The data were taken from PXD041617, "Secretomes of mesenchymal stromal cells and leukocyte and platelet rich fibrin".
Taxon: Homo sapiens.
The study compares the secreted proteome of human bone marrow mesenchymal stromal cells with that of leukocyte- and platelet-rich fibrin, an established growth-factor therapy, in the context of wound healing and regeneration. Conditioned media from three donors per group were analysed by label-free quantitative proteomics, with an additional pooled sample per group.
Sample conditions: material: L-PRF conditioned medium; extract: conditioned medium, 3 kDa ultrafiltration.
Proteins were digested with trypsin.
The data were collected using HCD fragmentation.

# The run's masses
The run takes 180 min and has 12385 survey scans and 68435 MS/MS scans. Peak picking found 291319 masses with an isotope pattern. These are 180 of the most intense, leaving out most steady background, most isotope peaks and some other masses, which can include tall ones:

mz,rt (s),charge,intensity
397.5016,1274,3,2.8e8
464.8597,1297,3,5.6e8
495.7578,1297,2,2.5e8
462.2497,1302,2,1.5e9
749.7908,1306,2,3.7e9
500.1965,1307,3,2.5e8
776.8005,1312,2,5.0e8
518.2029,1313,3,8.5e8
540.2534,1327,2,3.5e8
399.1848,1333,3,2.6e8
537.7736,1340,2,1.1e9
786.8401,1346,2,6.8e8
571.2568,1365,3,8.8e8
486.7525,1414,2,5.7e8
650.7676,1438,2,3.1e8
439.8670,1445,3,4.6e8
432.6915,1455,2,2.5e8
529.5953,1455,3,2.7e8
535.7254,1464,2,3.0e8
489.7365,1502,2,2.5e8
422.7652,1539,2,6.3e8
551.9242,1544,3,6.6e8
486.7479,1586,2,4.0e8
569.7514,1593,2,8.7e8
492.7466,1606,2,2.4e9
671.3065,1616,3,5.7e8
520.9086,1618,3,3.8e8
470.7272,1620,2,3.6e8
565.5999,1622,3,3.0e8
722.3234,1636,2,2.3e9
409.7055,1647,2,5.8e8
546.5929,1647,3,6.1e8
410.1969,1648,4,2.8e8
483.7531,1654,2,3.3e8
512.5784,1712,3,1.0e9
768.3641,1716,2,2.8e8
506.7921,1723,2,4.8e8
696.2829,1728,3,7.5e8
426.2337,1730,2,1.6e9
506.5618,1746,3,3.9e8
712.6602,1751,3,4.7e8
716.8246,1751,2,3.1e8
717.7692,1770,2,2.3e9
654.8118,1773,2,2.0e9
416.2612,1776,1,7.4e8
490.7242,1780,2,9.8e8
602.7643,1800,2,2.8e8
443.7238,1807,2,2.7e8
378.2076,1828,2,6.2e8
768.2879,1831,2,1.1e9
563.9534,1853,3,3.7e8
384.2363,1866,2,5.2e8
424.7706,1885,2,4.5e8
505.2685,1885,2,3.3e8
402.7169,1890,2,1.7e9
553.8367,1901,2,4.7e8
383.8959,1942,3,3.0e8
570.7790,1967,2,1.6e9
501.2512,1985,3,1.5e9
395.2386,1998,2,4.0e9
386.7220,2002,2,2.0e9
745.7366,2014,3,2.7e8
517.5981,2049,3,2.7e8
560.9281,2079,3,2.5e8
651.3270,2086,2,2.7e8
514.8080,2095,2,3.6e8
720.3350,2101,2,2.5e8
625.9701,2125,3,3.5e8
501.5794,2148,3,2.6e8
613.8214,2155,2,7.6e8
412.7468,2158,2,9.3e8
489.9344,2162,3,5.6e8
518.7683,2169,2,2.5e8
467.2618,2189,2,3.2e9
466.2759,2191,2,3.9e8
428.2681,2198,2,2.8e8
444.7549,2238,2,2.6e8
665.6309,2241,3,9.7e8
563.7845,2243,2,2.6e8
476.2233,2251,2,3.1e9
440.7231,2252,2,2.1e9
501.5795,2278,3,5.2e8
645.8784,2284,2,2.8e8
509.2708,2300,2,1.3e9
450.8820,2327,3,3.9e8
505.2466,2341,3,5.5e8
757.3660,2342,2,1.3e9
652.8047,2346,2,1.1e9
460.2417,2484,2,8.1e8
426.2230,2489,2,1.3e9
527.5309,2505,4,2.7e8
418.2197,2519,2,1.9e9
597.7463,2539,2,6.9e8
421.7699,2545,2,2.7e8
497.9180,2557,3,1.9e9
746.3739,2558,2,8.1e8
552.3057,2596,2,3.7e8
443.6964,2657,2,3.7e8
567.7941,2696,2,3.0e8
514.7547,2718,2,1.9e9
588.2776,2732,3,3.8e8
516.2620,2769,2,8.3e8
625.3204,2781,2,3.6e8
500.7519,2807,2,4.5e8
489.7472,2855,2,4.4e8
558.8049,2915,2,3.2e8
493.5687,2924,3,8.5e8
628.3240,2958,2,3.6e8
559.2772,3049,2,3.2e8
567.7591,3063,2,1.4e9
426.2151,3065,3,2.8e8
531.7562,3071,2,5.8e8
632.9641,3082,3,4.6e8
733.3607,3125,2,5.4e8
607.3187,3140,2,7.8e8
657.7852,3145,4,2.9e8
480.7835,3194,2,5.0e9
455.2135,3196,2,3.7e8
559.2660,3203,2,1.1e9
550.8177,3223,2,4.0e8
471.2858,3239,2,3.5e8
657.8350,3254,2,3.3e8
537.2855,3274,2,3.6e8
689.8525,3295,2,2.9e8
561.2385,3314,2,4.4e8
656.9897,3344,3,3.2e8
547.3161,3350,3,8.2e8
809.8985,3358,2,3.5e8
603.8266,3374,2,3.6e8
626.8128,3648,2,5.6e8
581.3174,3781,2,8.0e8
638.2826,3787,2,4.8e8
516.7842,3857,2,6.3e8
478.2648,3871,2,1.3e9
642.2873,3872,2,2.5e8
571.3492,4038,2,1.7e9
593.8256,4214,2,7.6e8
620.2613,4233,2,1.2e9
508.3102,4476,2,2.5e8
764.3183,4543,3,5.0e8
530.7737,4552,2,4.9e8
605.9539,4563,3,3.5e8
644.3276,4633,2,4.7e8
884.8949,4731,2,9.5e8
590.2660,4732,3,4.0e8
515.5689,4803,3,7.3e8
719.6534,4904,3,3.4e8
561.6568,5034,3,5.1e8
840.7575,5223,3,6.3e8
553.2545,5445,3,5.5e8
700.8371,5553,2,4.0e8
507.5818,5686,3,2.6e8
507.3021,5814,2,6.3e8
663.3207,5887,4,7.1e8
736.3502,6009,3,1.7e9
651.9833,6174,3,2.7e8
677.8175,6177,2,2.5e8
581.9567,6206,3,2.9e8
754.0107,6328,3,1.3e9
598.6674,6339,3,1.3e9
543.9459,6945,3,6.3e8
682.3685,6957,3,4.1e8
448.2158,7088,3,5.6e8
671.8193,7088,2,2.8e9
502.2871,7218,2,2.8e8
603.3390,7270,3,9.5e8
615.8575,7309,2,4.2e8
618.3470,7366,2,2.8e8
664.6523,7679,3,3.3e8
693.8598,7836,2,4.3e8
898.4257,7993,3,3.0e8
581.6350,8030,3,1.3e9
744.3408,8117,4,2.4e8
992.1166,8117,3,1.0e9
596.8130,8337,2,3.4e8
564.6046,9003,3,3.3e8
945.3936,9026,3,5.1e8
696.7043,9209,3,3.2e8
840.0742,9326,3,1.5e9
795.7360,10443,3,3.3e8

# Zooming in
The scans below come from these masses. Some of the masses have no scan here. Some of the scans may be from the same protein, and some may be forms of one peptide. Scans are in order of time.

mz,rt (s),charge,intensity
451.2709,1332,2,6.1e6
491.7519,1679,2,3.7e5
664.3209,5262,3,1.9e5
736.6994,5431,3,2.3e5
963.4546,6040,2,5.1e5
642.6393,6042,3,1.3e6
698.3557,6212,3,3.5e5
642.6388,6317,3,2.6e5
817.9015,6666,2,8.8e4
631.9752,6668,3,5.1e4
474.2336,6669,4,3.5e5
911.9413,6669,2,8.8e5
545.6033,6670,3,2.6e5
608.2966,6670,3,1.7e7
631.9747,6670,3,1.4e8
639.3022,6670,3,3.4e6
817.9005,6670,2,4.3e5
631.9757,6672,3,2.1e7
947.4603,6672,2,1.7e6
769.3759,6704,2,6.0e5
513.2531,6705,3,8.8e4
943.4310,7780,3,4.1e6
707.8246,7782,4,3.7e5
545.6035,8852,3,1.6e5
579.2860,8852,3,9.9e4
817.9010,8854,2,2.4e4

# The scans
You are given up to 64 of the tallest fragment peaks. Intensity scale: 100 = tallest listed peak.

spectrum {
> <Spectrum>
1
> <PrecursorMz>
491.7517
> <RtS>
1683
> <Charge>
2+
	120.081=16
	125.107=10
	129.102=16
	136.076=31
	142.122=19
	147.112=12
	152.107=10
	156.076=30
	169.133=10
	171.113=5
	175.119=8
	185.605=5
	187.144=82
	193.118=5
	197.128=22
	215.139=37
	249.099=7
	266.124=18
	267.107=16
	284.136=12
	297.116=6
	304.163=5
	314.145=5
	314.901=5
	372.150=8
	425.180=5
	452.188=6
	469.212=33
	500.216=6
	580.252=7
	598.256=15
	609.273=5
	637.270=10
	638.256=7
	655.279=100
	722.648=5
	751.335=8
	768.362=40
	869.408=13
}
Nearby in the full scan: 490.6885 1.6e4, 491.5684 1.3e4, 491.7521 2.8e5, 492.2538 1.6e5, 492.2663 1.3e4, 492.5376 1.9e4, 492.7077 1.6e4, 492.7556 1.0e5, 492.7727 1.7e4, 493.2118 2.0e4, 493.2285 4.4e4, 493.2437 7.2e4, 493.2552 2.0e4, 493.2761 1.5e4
Assignments:
156.08	y1
284.14	y2
469.21	y4
598.26	y5
655.28	y6
768.36	y7
869.41	y8
215.14	b2
266.12	y2-H2O
267.11	y2-NH3
452.19	y4-NH3
580.25	y5-H2O
637.27	y6-H2O
638.26	y6-NH3
751.34	y7-NH3
197.13	b2-H2O
187.14	a2
171.11	int IG
314.15	int GQQ
372.15	int GEGQ
Ranking:
1) LTIGEGQQH, probability 99%

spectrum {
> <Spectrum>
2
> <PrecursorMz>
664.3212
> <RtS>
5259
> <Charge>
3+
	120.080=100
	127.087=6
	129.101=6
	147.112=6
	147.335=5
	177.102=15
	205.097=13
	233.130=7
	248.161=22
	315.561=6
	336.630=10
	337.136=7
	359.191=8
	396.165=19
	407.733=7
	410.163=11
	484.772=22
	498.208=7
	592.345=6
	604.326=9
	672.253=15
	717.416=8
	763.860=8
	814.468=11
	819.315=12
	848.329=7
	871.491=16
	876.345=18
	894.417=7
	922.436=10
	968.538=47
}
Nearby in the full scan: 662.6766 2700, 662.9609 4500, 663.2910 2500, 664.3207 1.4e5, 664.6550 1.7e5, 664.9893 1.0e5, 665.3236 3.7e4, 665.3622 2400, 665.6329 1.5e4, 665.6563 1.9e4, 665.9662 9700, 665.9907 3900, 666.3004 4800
Assignments:
147.11	y1
248.16	y2
604.33	y5
717.42	y6
814.47	y7
407.73	y7++
871.49	y8
968.54	y9
484.77	y9++
763.86	y14++
922.44	y17++
205.10	b2
819.32	b7
410.16	b7++
876.35	b8
129.10	y1-H2O
359.19	y3-H2O
177.10	a2
592.35	int PGPLNI
672.25	int PYC(+57.02)GHG
120.08	imm. F
Ranking:
1) FGPYC(+57.02)GHGFPGPLNIETK, probability 99%

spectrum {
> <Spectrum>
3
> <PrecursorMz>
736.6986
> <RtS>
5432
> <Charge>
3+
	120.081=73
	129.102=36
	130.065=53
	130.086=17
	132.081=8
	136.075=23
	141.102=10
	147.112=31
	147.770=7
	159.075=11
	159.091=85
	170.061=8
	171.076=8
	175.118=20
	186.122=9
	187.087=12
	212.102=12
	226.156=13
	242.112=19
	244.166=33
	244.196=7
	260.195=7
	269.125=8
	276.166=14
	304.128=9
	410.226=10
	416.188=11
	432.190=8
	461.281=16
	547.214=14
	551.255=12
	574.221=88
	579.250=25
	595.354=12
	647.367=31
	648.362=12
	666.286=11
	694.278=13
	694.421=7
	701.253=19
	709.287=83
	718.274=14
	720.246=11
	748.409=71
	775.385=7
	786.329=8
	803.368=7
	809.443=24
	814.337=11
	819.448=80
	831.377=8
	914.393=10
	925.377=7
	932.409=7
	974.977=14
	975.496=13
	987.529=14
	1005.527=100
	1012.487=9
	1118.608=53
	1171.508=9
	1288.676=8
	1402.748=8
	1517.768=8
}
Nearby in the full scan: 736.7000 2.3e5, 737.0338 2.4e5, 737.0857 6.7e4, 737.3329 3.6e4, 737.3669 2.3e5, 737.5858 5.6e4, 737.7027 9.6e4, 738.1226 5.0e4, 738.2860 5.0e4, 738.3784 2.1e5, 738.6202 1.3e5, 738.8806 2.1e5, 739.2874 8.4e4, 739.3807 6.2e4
Assignments:
175.12	y1
276.17	y2
461.28	y3
647.37	y4
748.41	y5
819.45	y6
410.23	y6++
1005.53	y7
1118.61	y8
1402.75	y11
1517.77	y12
974.98	y16++
159.08	b2
987.53	y7-H2O
242.11	b3-H2O
212.10	int PN
269.13	int PNG
547.21	int PNGYD
136.08	imm. Y
159.09	imm. W
Ranking:
1) ASTPNGYDNGIIWATWK(+57.02)TR, probability 90%

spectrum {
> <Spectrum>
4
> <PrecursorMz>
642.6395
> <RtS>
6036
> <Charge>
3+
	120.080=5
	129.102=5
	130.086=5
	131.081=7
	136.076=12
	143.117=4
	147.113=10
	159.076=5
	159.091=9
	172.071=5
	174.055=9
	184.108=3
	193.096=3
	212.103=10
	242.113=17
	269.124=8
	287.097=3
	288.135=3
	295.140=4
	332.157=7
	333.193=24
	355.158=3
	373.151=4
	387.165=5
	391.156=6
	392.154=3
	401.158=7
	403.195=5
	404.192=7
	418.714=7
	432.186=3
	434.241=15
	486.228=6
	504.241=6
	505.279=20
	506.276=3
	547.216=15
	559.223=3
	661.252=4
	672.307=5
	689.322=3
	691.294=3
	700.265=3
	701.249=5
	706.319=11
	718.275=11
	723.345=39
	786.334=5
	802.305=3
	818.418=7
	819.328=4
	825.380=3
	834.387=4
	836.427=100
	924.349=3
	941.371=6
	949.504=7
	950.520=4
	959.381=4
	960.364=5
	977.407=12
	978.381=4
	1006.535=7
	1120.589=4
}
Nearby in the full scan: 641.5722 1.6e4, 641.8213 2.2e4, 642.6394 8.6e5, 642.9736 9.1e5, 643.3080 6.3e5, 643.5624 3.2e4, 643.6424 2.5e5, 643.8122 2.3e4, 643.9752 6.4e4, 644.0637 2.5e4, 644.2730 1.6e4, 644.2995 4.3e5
Relative to scan 3, the neutral mass is about 282.18 Da lighter. Recurring here: that scan's b2. Shifted by that mass: scan 3's y7 to 723.35 (y5 here), y8 to 836.43 (y6 here), y11 to 1120.59 (y9 here).
Assignments:
147.11	y1
333.19	y2
434.24	y3
505.28	y4
723.35	y5
836.43	y6
418.71	y6++
949.50	y7
1006.54	y8
1120.59	y9
159.08	b2
691.29	b7
977.41	b10
129.10	y1-H2O
130.09	y1-NH3
706.32	y5-NH3
818.42	y6-H2O
825.38	y14-NH3++
242.11	b3-H2O
959.38	b10-H2O
960.36	b10-NH3
131.08	a2
172.07	int NG
184.11	int PN-CO
212.10	int PN
269.12	int PNG
287.10	int DNG
288.14	int TW
332.16	int IW(+31.99)
403.20	int IW(+31.99)A
432.19	int PNGY
504.24	int IW(+31.99)AT
547.22	int PNGYD
661.25	int PNGYDN
136.08	imm. Y
159.09	imm. W
Ranking:
1) ASTPNGYDNGIIW(+31.99)ATWK, probability 90%

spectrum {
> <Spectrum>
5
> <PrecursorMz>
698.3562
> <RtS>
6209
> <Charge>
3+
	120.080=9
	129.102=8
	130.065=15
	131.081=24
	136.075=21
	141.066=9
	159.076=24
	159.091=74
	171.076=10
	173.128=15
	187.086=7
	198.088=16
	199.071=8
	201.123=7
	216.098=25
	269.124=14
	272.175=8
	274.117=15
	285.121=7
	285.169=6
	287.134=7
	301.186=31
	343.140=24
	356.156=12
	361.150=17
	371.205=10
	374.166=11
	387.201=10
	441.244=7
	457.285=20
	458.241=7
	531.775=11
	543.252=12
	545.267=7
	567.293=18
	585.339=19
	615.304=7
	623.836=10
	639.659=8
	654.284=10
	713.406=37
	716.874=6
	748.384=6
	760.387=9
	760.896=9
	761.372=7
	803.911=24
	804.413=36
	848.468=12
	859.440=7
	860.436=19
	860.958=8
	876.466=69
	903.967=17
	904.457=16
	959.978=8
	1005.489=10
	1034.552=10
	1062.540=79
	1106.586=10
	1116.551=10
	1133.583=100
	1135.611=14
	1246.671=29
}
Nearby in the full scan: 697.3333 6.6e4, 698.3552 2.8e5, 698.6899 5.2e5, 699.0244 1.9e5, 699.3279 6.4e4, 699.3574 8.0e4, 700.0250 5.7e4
Assignments: none
Ranking: not identified

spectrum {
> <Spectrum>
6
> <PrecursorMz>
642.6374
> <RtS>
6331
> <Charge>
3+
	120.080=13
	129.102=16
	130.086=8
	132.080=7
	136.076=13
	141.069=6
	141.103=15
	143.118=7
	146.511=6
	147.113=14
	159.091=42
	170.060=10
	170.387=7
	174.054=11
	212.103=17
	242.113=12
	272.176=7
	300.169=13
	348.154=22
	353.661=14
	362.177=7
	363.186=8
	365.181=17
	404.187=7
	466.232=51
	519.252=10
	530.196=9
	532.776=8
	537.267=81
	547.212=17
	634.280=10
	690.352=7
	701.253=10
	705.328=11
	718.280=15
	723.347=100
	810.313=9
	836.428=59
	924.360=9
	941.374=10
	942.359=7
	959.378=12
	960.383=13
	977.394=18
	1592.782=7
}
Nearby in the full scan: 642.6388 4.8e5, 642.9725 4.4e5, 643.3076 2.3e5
Assignments:
147.11	y1
365.18	y2
466.23	y3
537.27	y4
723.35	y5
362.18	y5++
836.43	y6
977.39	b10
129.10	y1-H2O
130.09	y1-NH3
348.15	y2-NH3
519.25	y4-H2O
705.33	y5-H2O
353.66	y5-NH3++
242.11	b3-H2O
959.38	b10-H2O
212.10	int PN
272.18	int IW-CO
300.17	int IW
547.21	int PNGYD
136.08	imm. Y
159.09	imm. W
960.38	b10-H2O iso1
Ranking:
1) ASTPNGYDNGIIWATW(+31.99)K, probability 40%

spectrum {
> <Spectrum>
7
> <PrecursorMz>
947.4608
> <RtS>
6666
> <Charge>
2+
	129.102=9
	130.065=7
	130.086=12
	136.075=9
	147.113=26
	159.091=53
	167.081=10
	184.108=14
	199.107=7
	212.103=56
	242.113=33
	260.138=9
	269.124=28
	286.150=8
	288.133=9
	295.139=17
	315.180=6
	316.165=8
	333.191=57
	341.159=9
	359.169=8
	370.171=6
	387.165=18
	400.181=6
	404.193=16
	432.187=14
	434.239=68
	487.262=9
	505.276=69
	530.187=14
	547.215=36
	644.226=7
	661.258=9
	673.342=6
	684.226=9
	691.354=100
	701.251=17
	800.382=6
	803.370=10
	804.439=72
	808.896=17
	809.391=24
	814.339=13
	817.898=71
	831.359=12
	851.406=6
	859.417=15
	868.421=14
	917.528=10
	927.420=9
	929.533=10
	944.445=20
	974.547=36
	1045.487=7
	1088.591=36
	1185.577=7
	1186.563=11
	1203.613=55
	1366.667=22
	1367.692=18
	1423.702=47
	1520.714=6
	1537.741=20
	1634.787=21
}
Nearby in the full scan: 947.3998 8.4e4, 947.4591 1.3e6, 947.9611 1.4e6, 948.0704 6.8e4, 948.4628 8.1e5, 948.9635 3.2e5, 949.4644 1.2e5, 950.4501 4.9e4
Compared with scan 4, this peptide measures about 31.99 Da lighter. Recurring here: that scan's y1, y2, y3 and y4. Shifted by that mass: that scan's y5 to 691.35, y6 to 804.44, y7 to 917.53, y8 to 974.55, y9 to 1088.59.
Assignments:
147.11	y1
333.19	y2
434.24	y3
505.28	y4
691.35	y5
804.44	y6
917.53	y7
974.55	y8
1088.59	y9
1203.61	y10
1366.67	y11
1423.70	y12
1537.74	y13
1634.79	y14
817.90	y14++
868.42	y15++
129.10	y1-H2O
130.09	y1-NH3
315.18	y2-H2O
316.17	y2-NH3
487.26	y4-H2O
673.34	y5-H2O
1520.71	y13-NH3
808.90	y14-H2O++
809.39	y14-NH3++
859.42	y15-H2O++
242.11	b3-H2O
184.11	int PN-CO
199.11	int TP
212.10	int PN
260.14	int TW-CO
269.12	int PNG
288.13	int TW
341.16	int WAT-H2O
359.17	int WAT
370.17	int TPNG
400.18	int STPN
432.19	int PNGY
547.22	int PNGYD
661.26	int PNGYDN
136.08	imm. Y
159.09	imm. W
Ranking:
1) ASTPNGYDNGIIWATWK, probability 99%

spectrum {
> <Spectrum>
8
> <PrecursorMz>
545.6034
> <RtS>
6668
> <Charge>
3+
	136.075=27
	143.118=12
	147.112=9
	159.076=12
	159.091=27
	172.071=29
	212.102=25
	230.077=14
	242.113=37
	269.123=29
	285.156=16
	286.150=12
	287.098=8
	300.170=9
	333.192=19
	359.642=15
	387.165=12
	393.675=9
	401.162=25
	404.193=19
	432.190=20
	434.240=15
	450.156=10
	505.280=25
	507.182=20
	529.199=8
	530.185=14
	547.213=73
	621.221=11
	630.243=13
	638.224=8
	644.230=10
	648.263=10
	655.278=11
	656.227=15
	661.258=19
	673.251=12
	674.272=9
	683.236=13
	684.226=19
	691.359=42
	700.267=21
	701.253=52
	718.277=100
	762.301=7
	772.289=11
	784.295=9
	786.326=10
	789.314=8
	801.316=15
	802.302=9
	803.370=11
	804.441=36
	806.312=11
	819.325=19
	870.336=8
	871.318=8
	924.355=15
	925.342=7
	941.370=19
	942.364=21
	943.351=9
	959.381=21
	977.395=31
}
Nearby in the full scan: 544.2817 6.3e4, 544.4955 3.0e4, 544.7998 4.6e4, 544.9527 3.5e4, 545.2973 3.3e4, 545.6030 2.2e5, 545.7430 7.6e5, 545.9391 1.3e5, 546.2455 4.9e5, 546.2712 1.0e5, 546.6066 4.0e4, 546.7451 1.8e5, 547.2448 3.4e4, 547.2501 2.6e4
Relative to scan 7, this peptide measures about 259.12 Da lighter. The two peak together, so the shorter may have broken off the longer in the ion source. The peaks in common include that scan's y1, y2, y3, y4, y5 and y6.
Assignments:
147.11	y1
333.19	y2
434.24	y3
505.28	y4
691.36	y5
804.44	y6
212.10	b2
269.12	b3
432.19	b4
547.21	b5
661.26	b6
718.28	b7
529.20	b5-H2O
530.19	b5-NH3
644.23	b6-NH3
700.27	b7-H2O
701.25	b7-NH3
404.19	a4
172.07	int NG
230.08	int DN
285.16	int NGI
287.10	int DNG
300.17	int IW
136.08	imm. Y
159.09	imm. W
Ranking:
1) PNGYDNGIIWATWK, probability 99%

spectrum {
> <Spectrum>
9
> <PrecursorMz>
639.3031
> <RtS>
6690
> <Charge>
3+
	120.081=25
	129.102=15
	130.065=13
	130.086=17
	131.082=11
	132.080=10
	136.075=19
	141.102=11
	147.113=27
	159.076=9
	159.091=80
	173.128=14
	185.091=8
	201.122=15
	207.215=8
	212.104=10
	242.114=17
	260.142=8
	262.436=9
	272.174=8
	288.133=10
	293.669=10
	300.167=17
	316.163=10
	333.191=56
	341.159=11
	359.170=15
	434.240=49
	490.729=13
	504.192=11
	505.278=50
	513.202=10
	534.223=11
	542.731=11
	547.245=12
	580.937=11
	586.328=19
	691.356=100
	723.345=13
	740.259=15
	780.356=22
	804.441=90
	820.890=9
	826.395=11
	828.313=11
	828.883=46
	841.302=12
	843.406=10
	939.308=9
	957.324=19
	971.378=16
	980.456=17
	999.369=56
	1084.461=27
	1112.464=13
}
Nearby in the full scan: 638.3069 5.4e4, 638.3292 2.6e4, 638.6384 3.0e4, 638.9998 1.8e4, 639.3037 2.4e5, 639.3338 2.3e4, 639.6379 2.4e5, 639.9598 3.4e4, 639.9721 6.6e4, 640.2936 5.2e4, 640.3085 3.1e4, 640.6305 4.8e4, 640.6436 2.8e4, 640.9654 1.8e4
Against scan 7, the neutral mass is about 21.98 Da heavier. The peaks in common include that scan's y1, y2, y3, y4, y5 and y6.
Assignments:
147.11	y1
333.19	y2
434.24	y3
505.28	y4
691.36	y5
804.44	y6
723.35	y12++
159.08	b2
828.31	b8
999.37	b10
1112.46	b11
129.10	y1-H2O
130.09	y1-NH3
316.16	y2-NH3
242.11	b3-H2O
131.08	a2
971.38	a10
1084.46	a11
212.10	int PN
288.13	int TW
341.16	int WAT-H2O
359.17	int WAT
136.08	imm. Y
159.09	imm. W
Ranking:
1) ASTPNGYDNGIIWATWK and a sodium ion in place of a proton (+21.982 Da), position not fixed by the fragments, probability 90%

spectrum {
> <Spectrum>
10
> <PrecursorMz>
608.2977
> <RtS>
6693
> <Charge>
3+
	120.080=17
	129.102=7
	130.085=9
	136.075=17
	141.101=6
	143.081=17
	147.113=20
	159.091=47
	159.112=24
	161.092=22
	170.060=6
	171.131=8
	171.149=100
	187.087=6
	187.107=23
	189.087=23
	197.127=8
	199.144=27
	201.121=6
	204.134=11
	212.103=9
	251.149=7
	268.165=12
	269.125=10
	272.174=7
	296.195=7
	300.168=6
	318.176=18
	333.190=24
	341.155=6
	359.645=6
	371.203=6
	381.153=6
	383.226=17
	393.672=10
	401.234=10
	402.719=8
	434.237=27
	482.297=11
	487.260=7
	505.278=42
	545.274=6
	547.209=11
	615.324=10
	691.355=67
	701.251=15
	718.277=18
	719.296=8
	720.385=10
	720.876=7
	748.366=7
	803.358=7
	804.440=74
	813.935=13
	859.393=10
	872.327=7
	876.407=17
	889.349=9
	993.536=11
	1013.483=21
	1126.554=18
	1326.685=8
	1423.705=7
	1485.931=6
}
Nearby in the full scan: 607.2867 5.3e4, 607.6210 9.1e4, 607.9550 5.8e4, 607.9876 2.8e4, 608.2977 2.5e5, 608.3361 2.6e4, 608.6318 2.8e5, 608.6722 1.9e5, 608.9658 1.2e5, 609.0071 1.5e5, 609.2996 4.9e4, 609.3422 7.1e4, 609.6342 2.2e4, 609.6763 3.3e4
Relative to scan 7, the neutral mass is about 71.04 Da lighter. The two peak together, so the shorter may have broken off the longer in the ion source. Shared peaks include scan 7's y1, y2, y3, y4, y5, y6 and y12.
Assignments:
147.11	y1
333.19	y2
434.24	y3
505.28	y4
691.36	y5
804.44	y6
402.72	y6++
1423.71	y12
189.09	b2
129.10	y1-H2O
130.09	y1-NH3
487.26	y4-H2O
718.28	b7-NH3
889.35	b9-NH3
161.09	a2
212.10	int PN
269.13	int PNG
272.17	int IW-CO
300.17	int IW
547.21	int PNGYD
136.08	imm. Y
159.09	imm. W
Ranking:
1) STPNGYDNGIIWATWK, probability 99%

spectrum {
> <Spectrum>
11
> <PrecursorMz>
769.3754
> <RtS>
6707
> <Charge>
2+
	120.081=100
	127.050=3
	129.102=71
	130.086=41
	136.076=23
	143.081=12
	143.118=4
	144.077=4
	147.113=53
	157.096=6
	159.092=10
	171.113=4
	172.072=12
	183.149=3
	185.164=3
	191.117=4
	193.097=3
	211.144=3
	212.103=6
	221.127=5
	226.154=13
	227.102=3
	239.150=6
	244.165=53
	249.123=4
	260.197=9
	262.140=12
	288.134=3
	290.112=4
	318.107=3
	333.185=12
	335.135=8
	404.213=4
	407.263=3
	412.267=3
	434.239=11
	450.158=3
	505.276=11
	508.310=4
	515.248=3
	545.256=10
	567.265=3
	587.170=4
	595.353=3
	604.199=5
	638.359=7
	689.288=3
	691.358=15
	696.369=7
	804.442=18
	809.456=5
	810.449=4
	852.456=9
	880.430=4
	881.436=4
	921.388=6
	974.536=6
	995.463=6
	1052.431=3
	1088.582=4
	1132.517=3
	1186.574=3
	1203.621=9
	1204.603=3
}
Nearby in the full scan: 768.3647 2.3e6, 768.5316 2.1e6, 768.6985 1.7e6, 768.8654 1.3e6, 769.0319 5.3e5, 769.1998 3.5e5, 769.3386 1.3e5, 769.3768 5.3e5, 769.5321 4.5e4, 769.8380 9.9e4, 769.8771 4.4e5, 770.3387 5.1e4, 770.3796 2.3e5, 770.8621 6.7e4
Relative to scan 8, this peptide measures about 97.05 Da lighter. The peaks in common include scan 8's y1, y3, y4, y5 and y6. Moved by the same mass: that scan's b3 to 172.07 (b2 here), b4 to 335.14 (b3 here), b5 to 450.16 (b4 here).
Assignments:
147.11	y1
434.24	y3
505.28	y4
691.36	y5
804.44	y6
974.54	y8
1088.58	y9
1203.62	y10
172.07	b2
335.14	b3
450.16	b4
129.10	y1-H2O
130.09	y1-NH3
1186.57	y10-NH3
318.11	b3-NH3
604.20	b6-NH3
144.08	a2
136.08	imm. Y
159.09	imm. W
Ranking:
1) NGYDNGIIWATWK, probability 99%

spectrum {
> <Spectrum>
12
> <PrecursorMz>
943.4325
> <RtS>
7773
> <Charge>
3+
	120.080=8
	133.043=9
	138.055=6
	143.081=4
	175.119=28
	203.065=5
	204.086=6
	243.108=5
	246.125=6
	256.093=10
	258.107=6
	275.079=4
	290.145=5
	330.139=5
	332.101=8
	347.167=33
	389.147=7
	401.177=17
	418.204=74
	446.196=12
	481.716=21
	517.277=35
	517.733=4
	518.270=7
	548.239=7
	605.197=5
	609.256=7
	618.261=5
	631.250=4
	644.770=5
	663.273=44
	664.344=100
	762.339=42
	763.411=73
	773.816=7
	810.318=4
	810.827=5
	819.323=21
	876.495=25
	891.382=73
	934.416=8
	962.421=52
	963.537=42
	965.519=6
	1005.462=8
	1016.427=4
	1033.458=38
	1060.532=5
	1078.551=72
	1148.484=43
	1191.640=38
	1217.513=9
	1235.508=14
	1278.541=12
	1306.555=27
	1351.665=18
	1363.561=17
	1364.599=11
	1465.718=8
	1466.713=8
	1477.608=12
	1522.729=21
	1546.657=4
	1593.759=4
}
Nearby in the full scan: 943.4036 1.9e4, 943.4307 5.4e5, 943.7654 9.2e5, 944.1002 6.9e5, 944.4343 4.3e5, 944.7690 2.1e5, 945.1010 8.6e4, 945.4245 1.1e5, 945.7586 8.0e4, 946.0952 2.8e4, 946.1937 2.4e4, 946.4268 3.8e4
Assignments:
175.12	y1
290.15	y2
347.17	y3
418.20	y4
517.28	y5
664.34	y6
763.41	y7
876.50	y8
963.54	y9
1078.55	y10
1191.64	y11
1351.67	y12
1465.72	y13
1522.73	y14
1593.76	y15
401.18	b3
548.24	b4
663.27	b5
762.34	b6
891.38	b7
446.20	b7++
962.42	b8
481.72	b8++
1033.46	b9
1148.48	b10
1235.51	b11
618.26	b11++
1306.56	b12
1363.56	b13
1477.61	b14
819.32	b15++
330.14	y3-NH3
1060.53	y10-H2O
1016.43	b9-NH3
1217.51	b11-H2O
609.26	b11-H2O++
644.77	b12-H2O++
810.32	b15-H2O++
1005.46	a9
143.08	int AA
203.07	int DS
243.11	int AGN
258.11	int AAD
275.08	int NC(+57.02)
332.10	int GNC(+57.02)
389.15	int C(+57.02)LD
120.08	imm. F
133.04	imm. C(cam)
810.83	b15-H2O++ iso1
1466.71	y13 iso1
Ranking:
1) REDFDVEAADSAGNC(+57.02)LDSLVFVAGDR, probability 99%

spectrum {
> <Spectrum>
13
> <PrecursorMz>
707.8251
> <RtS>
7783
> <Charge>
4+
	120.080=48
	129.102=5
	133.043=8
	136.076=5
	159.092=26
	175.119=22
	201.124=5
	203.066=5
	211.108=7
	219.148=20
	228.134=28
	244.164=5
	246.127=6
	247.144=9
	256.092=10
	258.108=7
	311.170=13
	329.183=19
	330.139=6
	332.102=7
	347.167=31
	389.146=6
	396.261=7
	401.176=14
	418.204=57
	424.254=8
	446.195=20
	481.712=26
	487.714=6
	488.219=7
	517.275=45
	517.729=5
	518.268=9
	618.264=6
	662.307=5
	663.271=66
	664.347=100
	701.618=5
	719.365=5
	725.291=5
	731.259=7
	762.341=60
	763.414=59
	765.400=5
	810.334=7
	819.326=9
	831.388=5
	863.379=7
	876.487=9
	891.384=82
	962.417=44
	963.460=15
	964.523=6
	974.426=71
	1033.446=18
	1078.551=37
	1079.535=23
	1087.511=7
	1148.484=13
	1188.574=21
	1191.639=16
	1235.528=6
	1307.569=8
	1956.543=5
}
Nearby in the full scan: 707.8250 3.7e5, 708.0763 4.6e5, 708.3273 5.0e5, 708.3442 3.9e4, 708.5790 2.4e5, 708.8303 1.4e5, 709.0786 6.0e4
The same neutral mass as scan 12, at another charge and at about the same time. Shared peaks include that scan's y3, y4, y5, y6, y7, y8, y10 and y11.
Assignments:
175.12	y1
347.17	y3
418.20	y4
517.28	y5
664.35	y6
763.41	y7
876.49	y8
1078.55	y10
1191.64	y11
401.18	b3
663.27	b5
762.34	b6
891.38	b7
446.20	b7++
962.42	b8
481.71	b8++
1033.45	b9
1148.48	b10
1235.53	b11
618.26	b11++
819.33	b15++
330.14	y3-NH3
810.33	b15-H2O++
201.12	int SL
203.07	int DS
219.15	int VF-CO
228.13	int VAG
247.14	int VF
258.11	int AAD
332.10	int GNC(+57.02)
389.15	int C(+57.02)LD
120.08	imm. F
133.04	imm. C(cam)
Ranking:
1) REDFDVEAADSAGNC(+57.02)LDSLVFVAGDR, probability 99%

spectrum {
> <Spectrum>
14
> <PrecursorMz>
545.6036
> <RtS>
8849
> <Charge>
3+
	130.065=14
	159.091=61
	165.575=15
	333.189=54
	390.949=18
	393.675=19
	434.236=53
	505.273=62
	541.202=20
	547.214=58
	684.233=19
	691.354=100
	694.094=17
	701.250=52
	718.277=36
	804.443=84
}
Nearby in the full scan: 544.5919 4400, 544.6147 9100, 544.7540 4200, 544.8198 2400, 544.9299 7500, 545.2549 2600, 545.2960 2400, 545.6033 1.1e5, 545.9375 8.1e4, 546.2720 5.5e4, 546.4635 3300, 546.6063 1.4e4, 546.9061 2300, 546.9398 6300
Same precursor as scan 8, but 36 min later. Shared peaks include scan 8's b5, b7, y2, y3, y4, y5 and y6.
Assignments:
333.19	y2
434.24	y3
505.27	y4
691.35	y5
804.44	y6
547.21	b5
718.28	b7
701.25	b7-NH3
159.09	imm. W
Ranking:
1) PNGYDNGIIWATWK, probability 99%

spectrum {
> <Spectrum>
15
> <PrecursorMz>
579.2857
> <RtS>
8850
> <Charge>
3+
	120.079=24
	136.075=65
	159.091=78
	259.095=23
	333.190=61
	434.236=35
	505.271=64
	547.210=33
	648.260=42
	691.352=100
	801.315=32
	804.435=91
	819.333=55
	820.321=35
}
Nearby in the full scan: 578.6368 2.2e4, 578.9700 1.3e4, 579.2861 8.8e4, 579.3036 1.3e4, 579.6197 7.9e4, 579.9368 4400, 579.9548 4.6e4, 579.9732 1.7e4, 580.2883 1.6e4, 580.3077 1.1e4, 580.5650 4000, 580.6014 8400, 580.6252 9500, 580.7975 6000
Compared with scan 10, the neutral mass is about 87.04 Da lighter. The peaks in common include scan 10's y2, y3, y4, y5 and y6.
Assignments:
333.19	y2
434.24	y3
505.27	y4
691.35	y5
804.44	y6
648.26	b6
801.32	b8-H2O
547.21	int PNGYD
136.08	imm. Y
159.09	imm. W
Ranking:
1) TPNGYDNGIIWATWK, probability 99%

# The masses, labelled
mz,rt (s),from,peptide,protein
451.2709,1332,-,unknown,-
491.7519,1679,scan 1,LTIGEGQQH,FGG
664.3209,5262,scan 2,FGPYC(+57.02)GHGFPGPLNIETK,C1S
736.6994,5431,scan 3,ASTPNGYDNGIIWATWK(+57.02)TR,FGG
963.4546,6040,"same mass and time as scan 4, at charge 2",ASTPNGYDNGIIW(+31.99)ATWK,FGG
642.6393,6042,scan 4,ASTPNGYDNGIIW(+31.99)ATWK,FGG
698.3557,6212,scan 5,unknown,-
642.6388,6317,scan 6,ASTPNGYDNGIIWATW(+31.99)K (only a guess),"FGG, if the peptide is right"
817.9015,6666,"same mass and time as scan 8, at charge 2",PNGYDNGIIWATWK,FGG
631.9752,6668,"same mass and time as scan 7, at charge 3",ASTPNGYDNGIIWATWK,FGG
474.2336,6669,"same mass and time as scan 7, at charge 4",ASTPNGYDNGIIWATWK,FGG
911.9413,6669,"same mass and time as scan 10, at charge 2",STPNGYDNGIIWATWK,FGG
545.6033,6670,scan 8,PNGYDNGIIWATWK,FGG
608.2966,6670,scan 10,STPNGYDNGIIWATWK,FGG
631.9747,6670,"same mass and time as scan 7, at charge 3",ASTPNGYDNGIIWATWK,FGG
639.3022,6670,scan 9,"ASTPNGYDNGIIWATWK, carrying a sodium ion in place of a proton (+21.982 Da) at an undetermined site",FGG
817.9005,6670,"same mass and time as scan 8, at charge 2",PNGYDNGIIWATWK,FGG
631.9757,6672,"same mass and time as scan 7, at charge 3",ASTPNGYDNGIIWATWK,FGG
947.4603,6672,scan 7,ASTPNGYDNGIIWATWK,FGG
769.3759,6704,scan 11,NGYDNGIIWATWK,FGG
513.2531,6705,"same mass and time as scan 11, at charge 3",NGYDNGIIWATWK,FGG
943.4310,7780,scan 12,REDFDVEAADSAGNC(+57.02)LDSLVFVAGDR,C1S
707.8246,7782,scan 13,REDFDVEAADSAGNC(+57.02)LDSLVFVAGDR,C1S
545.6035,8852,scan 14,PNGYDNGIIWATWK,FGG
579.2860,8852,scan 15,TPNGYDNGIIWATWK,FGG
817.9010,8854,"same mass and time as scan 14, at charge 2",PNGYDNGIIWATWK,FGG

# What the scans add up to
- Scans 1, 3, 4, 7, 8, 9, 10, 11, 14 and 15: 7 peptides of Fibrinogen gamma chain (FGG, P02679). These scans cover residues 383-401 and 418-426 of its 453 residues. Scan 6 may belong here too.
- Scans 2, 12 and 13: 2 peptides of Complement C1s subcomponent (C1S, P09871). These scans cover residues 220-245 and 247-264 of its 688 residues.